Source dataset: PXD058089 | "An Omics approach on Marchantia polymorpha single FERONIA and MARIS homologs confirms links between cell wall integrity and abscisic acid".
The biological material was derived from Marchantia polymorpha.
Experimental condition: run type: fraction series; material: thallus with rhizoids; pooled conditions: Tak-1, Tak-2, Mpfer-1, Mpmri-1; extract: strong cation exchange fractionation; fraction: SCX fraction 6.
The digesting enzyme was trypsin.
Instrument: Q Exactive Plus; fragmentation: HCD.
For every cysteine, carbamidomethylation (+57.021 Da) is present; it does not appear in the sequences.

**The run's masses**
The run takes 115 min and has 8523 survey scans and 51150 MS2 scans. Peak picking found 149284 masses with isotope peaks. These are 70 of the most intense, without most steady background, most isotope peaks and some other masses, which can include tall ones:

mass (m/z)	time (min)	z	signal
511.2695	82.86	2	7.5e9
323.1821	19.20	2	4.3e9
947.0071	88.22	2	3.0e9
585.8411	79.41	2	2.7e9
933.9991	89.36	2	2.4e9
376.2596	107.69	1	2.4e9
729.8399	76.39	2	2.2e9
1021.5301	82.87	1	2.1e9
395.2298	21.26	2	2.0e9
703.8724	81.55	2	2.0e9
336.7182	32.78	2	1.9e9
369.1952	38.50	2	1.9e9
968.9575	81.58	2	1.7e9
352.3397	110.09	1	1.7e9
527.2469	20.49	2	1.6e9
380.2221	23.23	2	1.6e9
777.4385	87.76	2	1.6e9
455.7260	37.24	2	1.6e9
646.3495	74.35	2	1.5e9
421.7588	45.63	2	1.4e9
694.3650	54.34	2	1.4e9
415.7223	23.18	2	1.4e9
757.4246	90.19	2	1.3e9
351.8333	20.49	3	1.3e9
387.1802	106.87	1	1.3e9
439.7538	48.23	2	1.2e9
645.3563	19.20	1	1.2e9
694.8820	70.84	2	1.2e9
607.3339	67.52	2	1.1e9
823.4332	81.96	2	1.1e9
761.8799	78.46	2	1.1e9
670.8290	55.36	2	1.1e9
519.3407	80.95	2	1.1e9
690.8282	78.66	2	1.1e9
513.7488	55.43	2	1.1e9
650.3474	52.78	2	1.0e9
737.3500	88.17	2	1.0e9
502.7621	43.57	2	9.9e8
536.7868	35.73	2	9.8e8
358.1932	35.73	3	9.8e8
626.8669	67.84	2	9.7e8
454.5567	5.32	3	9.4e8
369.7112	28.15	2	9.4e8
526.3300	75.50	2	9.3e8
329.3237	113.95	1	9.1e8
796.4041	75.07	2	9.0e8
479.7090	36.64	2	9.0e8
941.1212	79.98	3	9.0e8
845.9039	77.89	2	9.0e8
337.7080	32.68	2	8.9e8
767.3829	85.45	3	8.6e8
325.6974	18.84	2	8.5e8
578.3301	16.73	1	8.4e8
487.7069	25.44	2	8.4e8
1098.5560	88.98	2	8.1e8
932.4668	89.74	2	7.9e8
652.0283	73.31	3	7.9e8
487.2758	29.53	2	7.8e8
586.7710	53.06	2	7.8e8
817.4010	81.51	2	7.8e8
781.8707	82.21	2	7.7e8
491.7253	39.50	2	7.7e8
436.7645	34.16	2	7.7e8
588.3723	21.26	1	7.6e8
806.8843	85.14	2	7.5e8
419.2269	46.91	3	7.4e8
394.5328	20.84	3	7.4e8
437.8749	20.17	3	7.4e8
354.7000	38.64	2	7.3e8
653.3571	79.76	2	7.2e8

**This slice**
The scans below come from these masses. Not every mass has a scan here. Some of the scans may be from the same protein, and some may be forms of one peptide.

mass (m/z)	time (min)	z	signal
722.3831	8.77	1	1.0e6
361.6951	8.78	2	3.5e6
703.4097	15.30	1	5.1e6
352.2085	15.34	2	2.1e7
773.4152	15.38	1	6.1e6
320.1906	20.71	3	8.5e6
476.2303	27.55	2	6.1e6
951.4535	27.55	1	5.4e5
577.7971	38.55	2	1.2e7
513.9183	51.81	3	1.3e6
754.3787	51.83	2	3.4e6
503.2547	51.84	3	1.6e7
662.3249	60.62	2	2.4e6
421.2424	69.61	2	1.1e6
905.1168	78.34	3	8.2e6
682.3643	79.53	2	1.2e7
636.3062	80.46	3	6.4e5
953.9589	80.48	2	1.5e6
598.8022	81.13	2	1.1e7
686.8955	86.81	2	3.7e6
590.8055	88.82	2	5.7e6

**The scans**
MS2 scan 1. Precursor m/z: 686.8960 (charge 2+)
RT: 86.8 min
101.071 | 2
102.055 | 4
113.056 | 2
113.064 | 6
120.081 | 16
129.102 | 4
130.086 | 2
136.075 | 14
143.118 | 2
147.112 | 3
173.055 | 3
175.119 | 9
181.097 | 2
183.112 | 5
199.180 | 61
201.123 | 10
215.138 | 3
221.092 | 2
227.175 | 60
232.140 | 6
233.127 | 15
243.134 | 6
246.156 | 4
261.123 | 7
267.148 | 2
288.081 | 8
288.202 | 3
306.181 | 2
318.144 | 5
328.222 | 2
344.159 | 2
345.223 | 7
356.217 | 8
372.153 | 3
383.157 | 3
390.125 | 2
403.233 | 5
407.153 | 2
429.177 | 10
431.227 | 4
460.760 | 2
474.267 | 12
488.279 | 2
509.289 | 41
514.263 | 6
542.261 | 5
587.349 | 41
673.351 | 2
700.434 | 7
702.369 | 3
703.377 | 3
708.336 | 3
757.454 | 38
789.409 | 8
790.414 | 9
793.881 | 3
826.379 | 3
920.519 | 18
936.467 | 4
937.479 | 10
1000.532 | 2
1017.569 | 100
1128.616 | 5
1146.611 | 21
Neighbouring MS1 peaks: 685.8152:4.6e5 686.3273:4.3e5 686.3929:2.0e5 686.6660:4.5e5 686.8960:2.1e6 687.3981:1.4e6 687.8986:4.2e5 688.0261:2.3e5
Assignment: LLEPYGILEVAR
Confidence: firm, 99%
Also possible: none
From: ACT domain-containing protein (AXG93_1335s1440, A0A176W859)
Peak identities:
mz,ion
1017.569,y9
199.180,a2
227.175,b2
509.289,y9 2+
587.349,y5
757.454,y7
1146.611,y10
920.519,y8
233.127,PY-CO internal
136.075,immonium Y
474.267,y4
175.119,y1
356.217,b3
261.123,PY internal
345.223,y3
700.434,y6
243.134,LE internal
318.144,PYG internal
102.055,immonium E
431.227,PYGI internal
246.156,y2
215.138,LE-CO internal
673.351,b6
328.222,a3
460.760,y8 2+
221.092,YG internal

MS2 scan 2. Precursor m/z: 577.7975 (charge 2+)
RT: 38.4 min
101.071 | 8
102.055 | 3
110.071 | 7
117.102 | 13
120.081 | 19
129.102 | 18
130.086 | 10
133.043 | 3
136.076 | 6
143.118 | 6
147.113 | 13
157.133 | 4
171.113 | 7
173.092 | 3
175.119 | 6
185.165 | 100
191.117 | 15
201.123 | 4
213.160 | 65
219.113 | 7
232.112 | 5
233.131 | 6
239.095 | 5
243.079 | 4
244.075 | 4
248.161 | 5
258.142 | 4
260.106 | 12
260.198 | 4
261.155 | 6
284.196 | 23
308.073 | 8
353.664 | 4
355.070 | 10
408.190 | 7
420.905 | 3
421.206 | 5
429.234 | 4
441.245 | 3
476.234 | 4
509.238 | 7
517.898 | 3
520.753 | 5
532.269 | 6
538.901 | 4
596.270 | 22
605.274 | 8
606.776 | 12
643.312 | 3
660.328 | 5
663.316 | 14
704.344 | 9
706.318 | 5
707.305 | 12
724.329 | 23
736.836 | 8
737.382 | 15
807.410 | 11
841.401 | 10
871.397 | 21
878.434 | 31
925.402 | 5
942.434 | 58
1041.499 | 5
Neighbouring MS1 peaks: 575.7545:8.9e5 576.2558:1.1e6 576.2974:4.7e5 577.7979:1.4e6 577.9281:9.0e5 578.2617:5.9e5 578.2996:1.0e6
Assignment: LVAFQSTM(+15.99)NK
Confidence: firm, 99%
Also possible: none
From: ACT domain-containing protein (AXG93_1335s1440, A0A176W859)
Peak identities:
mz,ion
185.165,a2
213.160,b2
942.434,y8
878.434,y8-CH4SO
724.329,y6
284.196,b3
596.270,y5
871.397,y7
120.081,immonium F
129.102,y1-H2O
191.117,AF-CO internal
147.113,y1
707.305,y6-NH3
130.086,y1-NH3
101.071,immonium Q
509.238,y4
171.113,VA internal
219.113,AF internal
408.190,y3
143.118,VA-CO internal
261.155,y2
532.269,y5-CH4SO
1041.499,y9
660.328,y6-CH4SO
925.402,y8-NH3
706.318,y6-H2O
353.664,y6-H2O 2+
Likely also present: VCM(+15.99)LGDAQHVEEAEK [z=3] - b2 260.106, y4 476.234, y5 605.274, y6 704.344, y7 841.401

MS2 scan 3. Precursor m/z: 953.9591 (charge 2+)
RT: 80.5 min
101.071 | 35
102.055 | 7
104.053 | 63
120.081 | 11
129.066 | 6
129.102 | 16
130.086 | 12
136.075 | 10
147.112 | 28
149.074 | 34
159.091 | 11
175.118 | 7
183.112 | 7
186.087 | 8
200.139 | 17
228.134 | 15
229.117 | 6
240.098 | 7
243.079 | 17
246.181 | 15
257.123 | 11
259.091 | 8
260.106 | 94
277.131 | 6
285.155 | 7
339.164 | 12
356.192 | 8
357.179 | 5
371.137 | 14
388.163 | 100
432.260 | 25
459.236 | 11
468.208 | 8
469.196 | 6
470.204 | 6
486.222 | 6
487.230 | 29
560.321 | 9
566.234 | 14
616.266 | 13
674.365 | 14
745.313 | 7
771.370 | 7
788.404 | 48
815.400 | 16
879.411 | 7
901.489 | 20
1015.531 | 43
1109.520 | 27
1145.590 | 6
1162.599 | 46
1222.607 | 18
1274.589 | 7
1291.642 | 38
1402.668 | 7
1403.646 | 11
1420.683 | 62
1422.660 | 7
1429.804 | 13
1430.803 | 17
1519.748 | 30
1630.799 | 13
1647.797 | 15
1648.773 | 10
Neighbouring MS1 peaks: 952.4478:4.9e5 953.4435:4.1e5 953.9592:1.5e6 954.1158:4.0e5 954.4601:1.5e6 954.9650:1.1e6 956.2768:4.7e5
Assignment: MQQVEEFNINNQWVK
Confidence: firm, 99%
Also possible: none
From: FAD-binding PCMH-type domain-containing protein (AXG93_2062s1000, A0A176VDZ4)
Peak identities:
mz,ion
388.163,b3
260.106,b2
104.053,immonium M
1420.683,y11
788.404,y6
1162.599,y9
1015.531,y8
1291.642,y10
101.071,immonium Q
1519.748,y12
487.230,b4
147.112,y1
432.260,y3
901.489,y7
243.079,b2-NH3
200.139,QV-CO internal
815.400,y13-H2O 2+
129.102,y1-H2O
228.134,QV internal
246.181,y2
1647.797,y13
674.365,y5
371.137,b3-NH3
1630.799,y13-NH3
339.164,QVE-H2O internal
130.086,y1-NH3
159.091,immonium W
257.123,QQ internal
120.081,immonium F
1403.646,y11-NH3
459.236,a4
560.321,y4
259.091,EE internal
356.192,QQV internal
745.313,b6
1402.668,y11-H2O
102.055,immonium E
771.370,y6-NH3
470.204,b4-NH3
229.117,VE internal
357.179,QVE internal

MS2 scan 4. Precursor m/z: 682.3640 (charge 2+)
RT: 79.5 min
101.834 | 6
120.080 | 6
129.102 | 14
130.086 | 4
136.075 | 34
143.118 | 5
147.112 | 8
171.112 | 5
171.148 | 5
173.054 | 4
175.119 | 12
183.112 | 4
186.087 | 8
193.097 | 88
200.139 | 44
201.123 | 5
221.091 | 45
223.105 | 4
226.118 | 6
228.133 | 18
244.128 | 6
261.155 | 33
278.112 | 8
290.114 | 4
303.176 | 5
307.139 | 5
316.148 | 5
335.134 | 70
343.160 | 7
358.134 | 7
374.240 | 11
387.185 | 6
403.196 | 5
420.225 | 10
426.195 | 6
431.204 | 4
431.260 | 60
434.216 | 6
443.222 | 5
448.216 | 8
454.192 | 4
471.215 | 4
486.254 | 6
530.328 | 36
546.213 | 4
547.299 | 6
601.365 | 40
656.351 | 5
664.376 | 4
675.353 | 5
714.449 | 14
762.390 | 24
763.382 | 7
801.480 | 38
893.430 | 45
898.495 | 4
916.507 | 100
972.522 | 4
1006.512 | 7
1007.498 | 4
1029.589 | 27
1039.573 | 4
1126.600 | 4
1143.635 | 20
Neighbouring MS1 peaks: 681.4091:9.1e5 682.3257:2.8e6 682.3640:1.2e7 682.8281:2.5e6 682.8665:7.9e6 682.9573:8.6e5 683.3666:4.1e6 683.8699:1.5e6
Assignment: GYNIDSLAVGLNK
Confidence: firm, 99%
Also possible: none
From: ACT domain-containing protein (AXG93_1335s1440, A0A176W859)
Peak identities:
mz,ion
916.507,y9
193.097,a2
335.134,b3
431.260,y4
221.091,b2
200.139,NI-CO internal
601.365,y6
801.480,y8
530.328,y5
136.075,immonium Y
261.155,y2
1029.589,y10
1143.635,y11
228.133,NI internal
714.449,y7
129.102,y1-H2O
374.240,y3
420.225,a4
147.112,y1
278.112,YN internal
448.216,b4
343.160,NID internal
387.185,DSLA internal
244.128,y2-NH3
307.139,a3
201.123,SL internal
171.112,AV internal
316.148,IDS internal
143.118,AV-CO internal
183.112,SL-H2O internal
1126.600,y11-NH3
898.495,y9-H2O
130.086,y1-NH3
546.213,b5-NH3

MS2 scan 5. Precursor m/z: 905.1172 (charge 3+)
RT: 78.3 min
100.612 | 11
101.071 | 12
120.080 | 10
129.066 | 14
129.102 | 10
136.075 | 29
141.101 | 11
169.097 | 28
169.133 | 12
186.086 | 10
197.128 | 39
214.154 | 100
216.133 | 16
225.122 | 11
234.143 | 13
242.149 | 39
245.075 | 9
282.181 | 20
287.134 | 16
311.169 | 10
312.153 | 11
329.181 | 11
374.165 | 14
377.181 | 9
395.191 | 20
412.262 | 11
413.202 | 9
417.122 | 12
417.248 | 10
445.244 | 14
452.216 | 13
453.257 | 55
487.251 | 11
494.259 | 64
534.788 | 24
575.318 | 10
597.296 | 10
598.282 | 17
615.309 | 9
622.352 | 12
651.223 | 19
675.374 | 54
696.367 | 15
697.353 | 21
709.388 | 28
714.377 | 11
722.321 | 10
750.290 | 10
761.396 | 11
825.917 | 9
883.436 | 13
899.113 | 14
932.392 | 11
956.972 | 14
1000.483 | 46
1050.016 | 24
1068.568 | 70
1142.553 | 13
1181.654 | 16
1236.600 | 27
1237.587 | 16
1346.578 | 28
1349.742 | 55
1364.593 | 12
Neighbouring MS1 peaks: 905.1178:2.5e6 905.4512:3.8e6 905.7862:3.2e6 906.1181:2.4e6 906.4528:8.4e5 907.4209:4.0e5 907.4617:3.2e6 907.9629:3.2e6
Assignment: QISTGQVSFDEGDPALYPVSKPYSK
Confidence: firm, 99%
Also possible: none
From: FAD-binding PCMH-type domain-containing protein (AXG93_2062s1000, A0A176VDZ4)
Peak identities:
mz,ion
214.154,a2
1068.568,y9
494.259,y4
1349.742,y12
453.257,y8 2+
675.374,y12 2+
1000.483,y18 2+
197.128,PV internal
242.149,b2
136.075,immonium Y
169.097,PA internal
1346.578,b13-H2O
709.388,y6
1236.600,y23 2+
534.788,y9 2+
1050.016,y19 2+
697.353,b7-NH3
282.181,PAL internal
598.282,b6-NH3
287.134,TGQ internal
216.133,y2-H2O
1181.654,y10
696.367,b7-H2O
956.972,y17 2+
899.113,precursor-H2O 3+
445.244,PALY internal
374.165,STGQ internal
234.143,y2
1142.553,y21 2+
883.436,y16 2+
1364.593,b13
101.071,a1
417.122,DEGD internal
622.352,y5
169.133,PV-CO internal
141.101,PA-CO internal
225.122,b2-NH3
312.153,b3-NH3
487.251,b5
761.396,y14 2+
714.377,b7
329.181,b3
186.086,GQ internal
129.102,y1-H2O
311.169,b3-H2O
120.080,immonium F
597.296,b6-H2O
245.075,DE internal
413.202,b4-NH3
615.309,b6
825.917,y15 2+

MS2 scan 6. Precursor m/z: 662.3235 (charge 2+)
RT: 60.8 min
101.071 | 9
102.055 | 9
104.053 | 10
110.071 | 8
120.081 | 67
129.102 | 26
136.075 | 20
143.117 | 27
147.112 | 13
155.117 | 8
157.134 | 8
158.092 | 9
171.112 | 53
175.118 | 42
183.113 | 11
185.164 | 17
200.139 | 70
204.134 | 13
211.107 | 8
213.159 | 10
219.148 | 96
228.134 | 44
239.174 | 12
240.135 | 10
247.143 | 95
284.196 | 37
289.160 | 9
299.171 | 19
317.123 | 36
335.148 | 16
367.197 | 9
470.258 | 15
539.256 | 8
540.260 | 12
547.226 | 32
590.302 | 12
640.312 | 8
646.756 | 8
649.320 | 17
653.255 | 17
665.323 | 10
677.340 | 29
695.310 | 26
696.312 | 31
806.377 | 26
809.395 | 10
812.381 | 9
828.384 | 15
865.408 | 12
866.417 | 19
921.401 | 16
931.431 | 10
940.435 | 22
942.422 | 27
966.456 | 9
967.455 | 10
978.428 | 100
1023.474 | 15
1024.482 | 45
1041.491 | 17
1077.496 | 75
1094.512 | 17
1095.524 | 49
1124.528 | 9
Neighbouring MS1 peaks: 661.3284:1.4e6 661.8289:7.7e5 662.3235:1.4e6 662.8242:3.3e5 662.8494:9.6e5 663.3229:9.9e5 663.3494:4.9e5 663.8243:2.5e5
Assignment: VFVGDESGMINR
Confidence: firm, 99%
Also possible: none
From: ACT domain-containing protein (AXG93_1335s1440, A0A176W859)
Peak identities:
mz,ion
978.428,y9
219.148,a2
247.143,b2
1077.496,y10
120.081,immonium F
175.118,y1
677.340,y6
806.377,y7
921.401,y8
590.302,y5
104.053,immonium M
158.092,y1-NH3
102.055,immonium E
289.160,y2
539.256,y10 2+

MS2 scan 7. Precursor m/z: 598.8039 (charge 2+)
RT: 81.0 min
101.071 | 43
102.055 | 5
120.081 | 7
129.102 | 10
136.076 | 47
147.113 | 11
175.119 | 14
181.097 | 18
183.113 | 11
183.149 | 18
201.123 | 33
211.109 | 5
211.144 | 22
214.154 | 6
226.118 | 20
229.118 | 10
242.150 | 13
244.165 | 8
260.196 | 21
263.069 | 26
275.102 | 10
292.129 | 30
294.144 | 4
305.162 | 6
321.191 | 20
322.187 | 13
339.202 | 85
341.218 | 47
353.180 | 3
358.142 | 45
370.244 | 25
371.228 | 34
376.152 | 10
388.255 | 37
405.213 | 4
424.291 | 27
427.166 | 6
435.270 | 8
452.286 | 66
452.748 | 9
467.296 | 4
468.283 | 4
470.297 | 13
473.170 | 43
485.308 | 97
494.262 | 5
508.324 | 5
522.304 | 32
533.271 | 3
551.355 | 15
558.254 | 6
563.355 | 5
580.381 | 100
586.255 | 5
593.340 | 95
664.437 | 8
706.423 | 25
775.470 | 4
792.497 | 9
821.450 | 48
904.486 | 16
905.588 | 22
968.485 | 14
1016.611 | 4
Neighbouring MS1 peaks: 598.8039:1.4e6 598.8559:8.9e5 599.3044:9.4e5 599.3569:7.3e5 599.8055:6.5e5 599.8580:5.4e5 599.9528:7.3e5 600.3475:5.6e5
Assignment: EVM(+15.99)DIASIFR
Confidence: firm, 99%
Also possible: none
From: ACT domain-containing protein (AXG93_1335s1440, A0A176W859)
Peak identities:
mz,ion
593.340,y5
821.450,y7
358.142,b3-H2O
473.170,b4-H2O
201.123,a2
522.304,y4
706.423,y6
904.486,y8-CH4SO
968.485,y8
175.119,y1
322.187,y2
376.152,b3
229.118,b2
435.270,y3
120.081,immonium F
305.162,y2-NH3
586.255,b5-H2O
211.109,b2-H2O
102.055,a1
Likely also present: YQIQIPLPPK [z=2] - y1 147.113, y2 244.165, b2 292.129, y3 341.218, b3 405.213, b4 533.271, y5 551.355, y6 664.437, y7 792.497

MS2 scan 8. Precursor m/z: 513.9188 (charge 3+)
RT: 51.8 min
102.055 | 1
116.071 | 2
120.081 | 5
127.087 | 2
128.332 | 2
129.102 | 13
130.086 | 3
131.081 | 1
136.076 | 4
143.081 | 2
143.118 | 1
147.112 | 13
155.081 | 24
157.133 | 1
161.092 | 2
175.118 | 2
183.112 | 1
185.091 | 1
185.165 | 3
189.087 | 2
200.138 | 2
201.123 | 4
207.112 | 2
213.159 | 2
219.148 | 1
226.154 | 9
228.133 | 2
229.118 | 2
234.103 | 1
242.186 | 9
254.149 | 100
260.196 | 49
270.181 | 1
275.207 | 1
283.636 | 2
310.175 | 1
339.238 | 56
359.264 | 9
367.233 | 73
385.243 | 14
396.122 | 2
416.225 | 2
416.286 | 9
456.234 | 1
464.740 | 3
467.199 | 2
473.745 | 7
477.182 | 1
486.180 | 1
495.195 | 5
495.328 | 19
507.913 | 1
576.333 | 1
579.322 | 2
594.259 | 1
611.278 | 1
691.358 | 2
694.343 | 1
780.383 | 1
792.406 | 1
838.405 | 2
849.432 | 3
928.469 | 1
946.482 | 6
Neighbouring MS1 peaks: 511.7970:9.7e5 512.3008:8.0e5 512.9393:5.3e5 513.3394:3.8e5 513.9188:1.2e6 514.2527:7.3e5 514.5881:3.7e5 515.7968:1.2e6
Assignment: M(+15.99)TM(+15.99)VVPGTDDSVKK
Confidence: good, 90%
Also possible: none
From: ACT domain-containing protein (AXG93_1335s1440, A0A176W859)
Peak identities:
mz,ion
129.102,y1-H2O
147.112,y1
473.745,y9 2+
946.482,y9
495.195,b4
130.086,y1-NH3
464.740,y9-H2O 2+
849.432,y8
396.122,b3
467.199,a4
691.358,y6
928.469,y9-H2O
275.207,y2
477.182,b4-H2O
594.259,b5
185.091,b2-CH4SO
576.333,y5
792.406,y7
507.913,precursor-H2O 3+

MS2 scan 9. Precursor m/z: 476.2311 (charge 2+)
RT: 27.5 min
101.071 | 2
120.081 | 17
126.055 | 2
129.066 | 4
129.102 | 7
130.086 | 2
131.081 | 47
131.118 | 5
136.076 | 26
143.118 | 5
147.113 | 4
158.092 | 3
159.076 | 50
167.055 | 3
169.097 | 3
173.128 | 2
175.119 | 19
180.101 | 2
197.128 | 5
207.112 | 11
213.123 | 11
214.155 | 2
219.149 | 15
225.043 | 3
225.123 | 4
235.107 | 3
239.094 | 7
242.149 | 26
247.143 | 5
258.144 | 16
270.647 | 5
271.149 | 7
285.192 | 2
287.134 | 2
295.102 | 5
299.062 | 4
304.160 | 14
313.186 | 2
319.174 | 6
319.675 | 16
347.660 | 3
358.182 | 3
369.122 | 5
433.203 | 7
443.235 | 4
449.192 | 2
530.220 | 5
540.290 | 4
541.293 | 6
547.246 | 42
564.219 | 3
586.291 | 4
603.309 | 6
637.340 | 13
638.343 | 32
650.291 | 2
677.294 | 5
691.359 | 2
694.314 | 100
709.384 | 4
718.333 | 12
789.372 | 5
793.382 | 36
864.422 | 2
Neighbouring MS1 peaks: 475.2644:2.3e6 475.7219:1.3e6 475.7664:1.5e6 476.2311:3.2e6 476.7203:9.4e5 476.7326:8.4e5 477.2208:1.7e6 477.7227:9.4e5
Assignment: SAVFNEER
Confidence: firm, 99%
Also possible: none
From: FAD-binding PCMH-type domain-containing protein (AXG93_2062s1000, A0A176VDZ4)
Peak identities:
mz,ion
694.314,y5
159.076,b2
131.081,a2
547.246,y4
793.382,y6
175.119,y1
120.081,immonium F
258.144,b3
219.149,VF-CO internal
304.160,y2
433.203,y3
677.294,y5-NH3
247.143,VF internal
530.220,y4-NH3
158.092,y1-NH3
347.660,y5 2+
864.422,y7
287.134,y2-NH3
Likely also present: GALAPPPGGGR [z=2] - b2 129.066, b3 242.149, b4 313.186, y5 443.235, y6 540.290, y7 637.340

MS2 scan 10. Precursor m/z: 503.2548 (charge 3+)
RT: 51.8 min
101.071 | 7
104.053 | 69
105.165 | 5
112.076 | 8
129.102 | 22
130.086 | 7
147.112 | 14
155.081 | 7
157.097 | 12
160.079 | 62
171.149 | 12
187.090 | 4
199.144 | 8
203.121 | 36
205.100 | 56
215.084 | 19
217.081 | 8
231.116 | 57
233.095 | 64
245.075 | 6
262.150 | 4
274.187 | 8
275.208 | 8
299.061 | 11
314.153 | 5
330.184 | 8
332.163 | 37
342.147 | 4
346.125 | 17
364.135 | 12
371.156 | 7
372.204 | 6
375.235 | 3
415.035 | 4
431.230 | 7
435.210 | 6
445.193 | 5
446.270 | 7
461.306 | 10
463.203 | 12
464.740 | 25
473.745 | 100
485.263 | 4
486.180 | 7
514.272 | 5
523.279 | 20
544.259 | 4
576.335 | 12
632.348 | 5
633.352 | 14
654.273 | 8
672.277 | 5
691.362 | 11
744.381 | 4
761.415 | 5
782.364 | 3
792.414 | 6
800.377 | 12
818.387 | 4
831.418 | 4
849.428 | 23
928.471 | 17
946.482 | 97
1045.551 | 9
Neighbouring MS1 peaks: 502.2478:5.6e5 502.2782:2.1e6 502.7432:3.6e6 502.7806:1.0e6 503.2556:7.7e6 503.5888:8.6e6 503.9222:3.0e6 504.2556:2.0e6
Against scan 8, this peptide measures about 31.99 Da lighter. Recurring here: that scan's y1, y2, y5, y6, y7, y8, y9 and y9 2+. Shifted by that mass: that scan's b3 to 364.135, b4 to 463.203.
Assignment: MTMVVPGTDDSVKK
Confidence: firm, 99%
Also possible: none
From: ACT domain-containing protein (AXG93_1335s1440, A0A176W859)
Peak identities:
mz,ion
473.745,y9 2+
946.482,y9
104.053,immonium M
233.095,b2
231.116,MV internal
205.100,a2
332.163,TMV internal
203.121,MV-CO internal
464.740,y9-H2O 2+
849.428,y8
129.102,y1-H2O
523.279,y10 2+
215.084,b2-H2O
346.125,b3-H2O
928.471,y9-H2O
147.112,y1
171.149,VV-CO internal
364.135,b3
576.335,y5
463.203,b4
691.362,y6
461.306,y4
1045.551,y10
217.081,TD internal
275.208,y2
330.184,MVV internal
199.144,VV internal
486.180,PGTDD internal
155.081,PG internal
130.086,y1-NH3
371.156,PGTD internal
431.230,TMVV internal
792.414,y7
435.210,a4
314.153,TMV-H2O internal
514.272,y10-H2O 2+
445.193,b4-H2O
544.259,b5-H2O
831.418,y8-H2O

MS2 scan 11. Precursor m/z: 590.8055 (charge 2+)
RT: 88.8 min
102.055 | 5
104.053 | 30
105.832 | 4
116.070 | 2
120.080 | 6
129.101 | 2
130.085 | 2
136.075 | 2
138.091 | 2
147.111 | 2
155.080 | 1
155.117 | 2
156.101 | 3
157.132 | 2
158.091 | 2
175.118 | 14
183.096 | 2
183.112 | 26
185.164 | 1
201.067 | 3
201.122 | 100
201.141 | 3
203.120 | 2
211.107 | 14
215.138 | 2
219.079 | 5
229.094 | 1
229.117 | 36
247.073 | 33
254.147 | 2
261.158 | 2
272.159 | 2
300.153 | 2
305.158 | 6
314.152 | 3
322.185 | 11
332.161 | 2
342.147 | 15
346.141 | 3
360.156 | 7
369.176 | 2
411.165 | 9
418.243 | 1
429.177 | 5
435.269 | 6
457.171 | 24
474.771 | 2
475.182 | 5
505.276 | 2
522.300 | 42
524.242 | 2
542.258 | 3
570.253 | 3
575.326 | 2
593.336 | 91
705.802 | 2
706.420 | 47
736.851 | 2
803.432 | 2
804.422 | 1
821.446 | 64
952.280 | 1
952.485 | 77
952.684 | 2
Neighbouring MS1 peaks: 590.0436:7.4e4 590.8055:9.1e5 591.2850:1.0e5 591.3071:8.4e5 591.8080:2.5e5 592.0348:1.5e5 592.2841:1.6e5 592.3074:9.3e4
Compared with scan 7, this peptide measures about 16.00 Da lighter. Recurring here: that scan's b2, y1, y2, y3, y4, y5, y6 and y7. Moved by the same mass: scan 7's b3 to 360.156, y8 to 952.485.
Assignment: EVMDIASIFR
Confidence: firm, 99%
Also possible: none
From: ACT domain-containing protein (AXG93_1335s1440, A0A176W859)
Peak identities:
mz,ion
201.122,a2
593.336,y5
952.485,y8
821.446,y7
706.420,y6
522.300,y4
229.117,b2
247.073,MD internal
104.053,immonium M
457.171,b4-H2O
342.147,b3-H2O
211.107,b2-H2O
175.118,y1
322.185,y2
360.156,b3
435.269,y3
305.158,y2-NH3
120.080,immonium F
102.055,a1
475.182,b4
219.079,MD-CO internal
570.253,b5-H2O
346.141,VMD internal
332.161,a3
575.326,y5-H2O
803.432,y7-H2O
254.147,IAS-H2O internal
272.159,IAS internal
505.276,y4-NH3
158.091,y1-NH3
261.158,IF internal
300.153,DIA internal
804.422,y7-NH3
418.243,y3-NH3

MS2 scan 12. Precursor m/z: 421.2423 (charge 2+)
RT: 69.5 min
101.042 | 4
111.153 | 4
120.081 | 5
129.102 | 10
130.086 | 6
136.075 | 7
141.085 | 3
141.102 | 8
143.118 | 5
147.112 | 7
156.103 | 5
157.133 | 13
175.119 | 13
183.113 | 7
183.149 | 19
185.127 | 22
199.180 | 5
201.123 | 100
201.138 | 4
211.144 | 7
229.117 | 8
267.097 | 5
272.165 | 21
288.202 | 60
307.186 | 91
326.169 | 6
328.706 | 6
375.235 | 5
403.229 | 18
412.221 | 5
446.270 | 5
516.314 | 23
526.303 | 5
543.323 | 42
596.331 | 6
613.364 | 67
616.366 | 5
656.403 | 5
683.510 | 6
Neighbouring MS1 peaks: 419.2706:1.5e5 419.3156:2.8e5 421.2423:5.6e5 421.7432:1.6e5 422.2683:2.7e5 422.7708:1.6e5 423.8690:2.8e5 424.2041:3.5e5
Assignment: DIPLDLR
Confidence: good, 95%
Also possible: none
From: FAD-binding PCMH-type domain-containing protein (AXG93_2062s1000, A0A176VDZ4)
Peak identities:
mz,ion
201.123,a2
307.186,y5 2+
613.364,y5
288.202,y2
516.314,y4
183.149,IP-CO internal
403.229,y3
175.119,y1
229.117,b2
211.144,IP internal
326.169,b3
Likely also present: LALPALSR [z=2] - b2 185.127, y3 375.235, y4 446.270, y5 543.323, y6 656.403

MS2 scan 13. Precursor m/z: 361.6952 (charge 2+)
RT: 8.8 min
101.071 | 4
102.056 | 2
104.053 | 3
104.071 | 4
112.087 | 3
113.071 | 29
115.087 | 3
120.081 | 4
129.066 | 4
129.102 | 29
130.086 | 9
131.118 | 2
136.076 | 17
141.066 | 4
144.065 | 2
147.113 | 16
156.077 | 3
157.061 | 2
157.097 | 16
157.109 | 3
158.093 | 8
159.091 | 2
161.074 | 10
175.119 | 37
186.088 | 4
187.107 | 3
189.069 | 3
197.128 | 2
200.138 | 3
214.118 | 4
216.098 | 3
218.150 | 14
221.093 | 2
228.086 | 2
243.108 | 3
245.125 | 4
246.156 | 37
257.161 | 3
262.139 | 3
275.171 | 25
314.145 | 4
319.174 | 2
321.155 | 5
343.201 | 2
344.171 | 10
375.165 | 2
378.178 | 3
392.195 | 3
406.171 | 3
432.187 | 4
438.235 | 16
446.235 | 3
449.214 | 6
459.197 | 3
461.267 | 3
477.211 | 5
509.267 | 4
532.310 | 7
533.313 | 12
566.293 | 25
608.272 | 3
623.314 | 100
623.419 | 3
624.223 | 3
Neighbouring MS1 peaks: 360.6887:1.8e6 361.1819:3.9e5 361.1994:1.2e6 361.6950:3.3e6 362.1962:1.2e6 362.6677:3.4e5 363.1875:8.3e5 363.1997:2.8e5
Assignment: VGGAYGAK
Confidence: firm, 99%
Also possible: none
From: FAD-binding PCMH-type domain-containing protein (AXG93_2062s1000, A0A176VDZ4)
Peak identities:
mz,ion
623.314,y7
129.102,a2
275.171,y3
566.293,y6
136.076,immonium Y
438.235,y4
147.113,y1
157.097,b2
218.150,y2
130.086,y1-NH3
101.071,GA-CO internal
509.267,y5
129.066,GA internal
214.118,b3
186.088,GGA internal
200.138,y2-H2O
257.161,y3-H2O
221.093,YG internal

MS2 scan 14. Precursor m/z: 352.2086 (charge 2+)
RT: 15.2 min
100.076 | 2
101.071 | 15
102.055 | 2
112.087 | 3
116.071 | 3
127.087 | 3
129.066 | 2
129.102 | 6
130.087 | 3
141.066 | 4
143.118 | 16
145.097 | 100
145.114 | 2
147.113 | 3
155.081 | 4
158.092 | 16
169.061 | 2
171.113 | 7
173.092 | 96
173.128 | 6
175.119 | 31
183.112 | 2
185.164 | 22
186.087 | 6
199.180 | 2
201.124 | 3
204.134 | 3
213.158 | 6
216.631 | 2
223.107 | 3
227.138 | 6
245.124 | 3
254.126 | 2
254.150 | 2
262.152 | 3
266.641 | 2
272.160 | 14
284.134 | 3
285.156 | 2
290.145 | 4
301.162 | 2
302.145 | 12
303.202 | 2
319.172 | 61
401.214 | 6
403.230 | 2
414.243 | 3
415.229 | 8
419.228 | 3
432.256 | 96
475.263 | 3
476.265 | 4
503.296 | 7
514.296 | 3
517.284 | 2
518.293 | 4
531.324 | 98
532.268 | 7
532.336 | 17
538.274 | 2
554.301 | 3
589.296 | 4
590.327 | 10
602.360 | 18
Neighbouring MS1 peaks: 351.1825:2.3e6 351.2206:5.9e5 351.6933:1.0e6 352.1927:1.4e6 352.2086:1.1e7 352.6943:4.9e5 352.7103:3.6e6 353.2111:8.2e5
Assignment: TAVIGSR
Confidence: firm, 99%
Also possible: none
From: ACT domain-containing protein (AXG93_1335s1440, A0A176W859)
Peak identities:
mz,ion
145.097,a2
531.324,y5
173.092,b2
432.256,y4
319.172,y3
175.119,y1
185.164,VI-CO internal
602.360,y6
143.118,AV-CO internal
158.092,y1-NH3
272.160,b3
302.145,y3-NH3
415.229,y4-NH3
171.113,AV internal
213.158,VI internal
155.081,b2-H2O
245.124,y2-NH3
514.296,y5-NH3
262.152,y2
112.087,immonium R-NH3
414.243,y4-H2O
254.150,b3-H2O
301.162,y3-H2O
216.631,y4 2+

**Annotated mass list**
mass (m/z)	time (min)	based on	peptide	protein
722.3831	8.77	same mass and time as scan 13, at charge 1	VGGAYGAK	FAD-binding PCMH-type domain-containing protein (A0A176VDZ4)
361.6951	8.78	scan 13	VGGAYGAK	FAD-binding PCMH-type domain-containing protein (A0A176VDZ4)
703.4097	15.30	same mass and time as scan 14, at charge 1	TAVIGSR	ACT domain-containing protein (A0A176W859)
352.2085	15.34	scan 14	TAVIGSR	ACT domain-containing protein (A0A176W859)
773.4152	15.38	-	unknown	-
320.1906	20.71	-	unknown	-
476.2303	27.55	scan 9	SAVFNEER	FAD-binding PCMH-type domain-containing protein (A0A176VDZ4)
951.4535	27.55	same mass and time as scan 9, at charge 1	SAVFNEER	FAD-binding PCMH-type domain-containing protein (A0A176VDZ4)
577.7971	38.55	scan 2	LVAFQSTM(+15.99)NK	ACT domain-containing protein (A0A176W859)
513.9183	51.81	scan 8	M(+15.99)TM(+15.99)VVPGTDDSVKK	ACT domain-containing protein (A0A176W859)
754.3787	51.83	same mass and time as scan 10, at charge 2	MTMVVPGTDDSVKK	ACT domain-containing protein (A0A176W859)
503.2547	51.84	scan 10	MTMVVPGTDDSVKK	ACT domain-containing protein (A0A176W859)
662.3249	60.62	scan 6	VFVGDESGMINR	ACT domain-containing protein (A0A176W859)
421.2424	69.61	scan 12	DIPLDLR	FAD-binding PCMH-type domain-containing protein (A0A176VDZ4)
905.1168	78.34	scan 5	QISTGQVSFDEGDPALYPVSKPYSK	FAD-binding PCMH-type domain-containing protein (A0A176VDZ4)
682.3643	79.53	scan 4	GYNIDSLAVGLNK	ACT domain-containing protein (A0A176W859)
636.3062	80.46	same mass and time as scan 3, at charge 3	MQQVEEFNINNQWVK	FAD-binding PCMH-type domain-containing protein (A0A176VDZ4)
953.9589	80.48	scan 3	MQQVEEFNINNQWVK	FAD-binding PCMH-type domain-containing protein (A0A176VDZ4)
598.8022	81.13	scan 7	EVM(+15.99)DIASIFR	ACT domain-containing protein (A0A176W859)
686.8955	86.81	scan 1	LLEPYGILEVAR	ACT domain-containing protein (A0A176W859)
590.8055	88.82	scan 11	EVMDIASIFR	ACT domain-containing protein (A0A176W859)

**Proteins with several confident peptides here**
- Scans 1, 2, 4, 6, 7, 8, 10, 11 and 14: 7 peptides of ACT domain-containing protein (AXG93_1335s1440, A0A176W859). These scans cover residues 95-106, 115-127, 217-226, 248-254, 370-383, 424-433 and 461-472 of its 496 residues.
- Scans 3, 5, 9, 12 and 13: 5 peptides of FAD-binding PCMH-type domain-containing protein (AXG93_2062s1000, A0A176VDZ4). These scans cover residues 822-854, 1087-1094, 1274-1288 and 1529-1535 of its 1612 residues.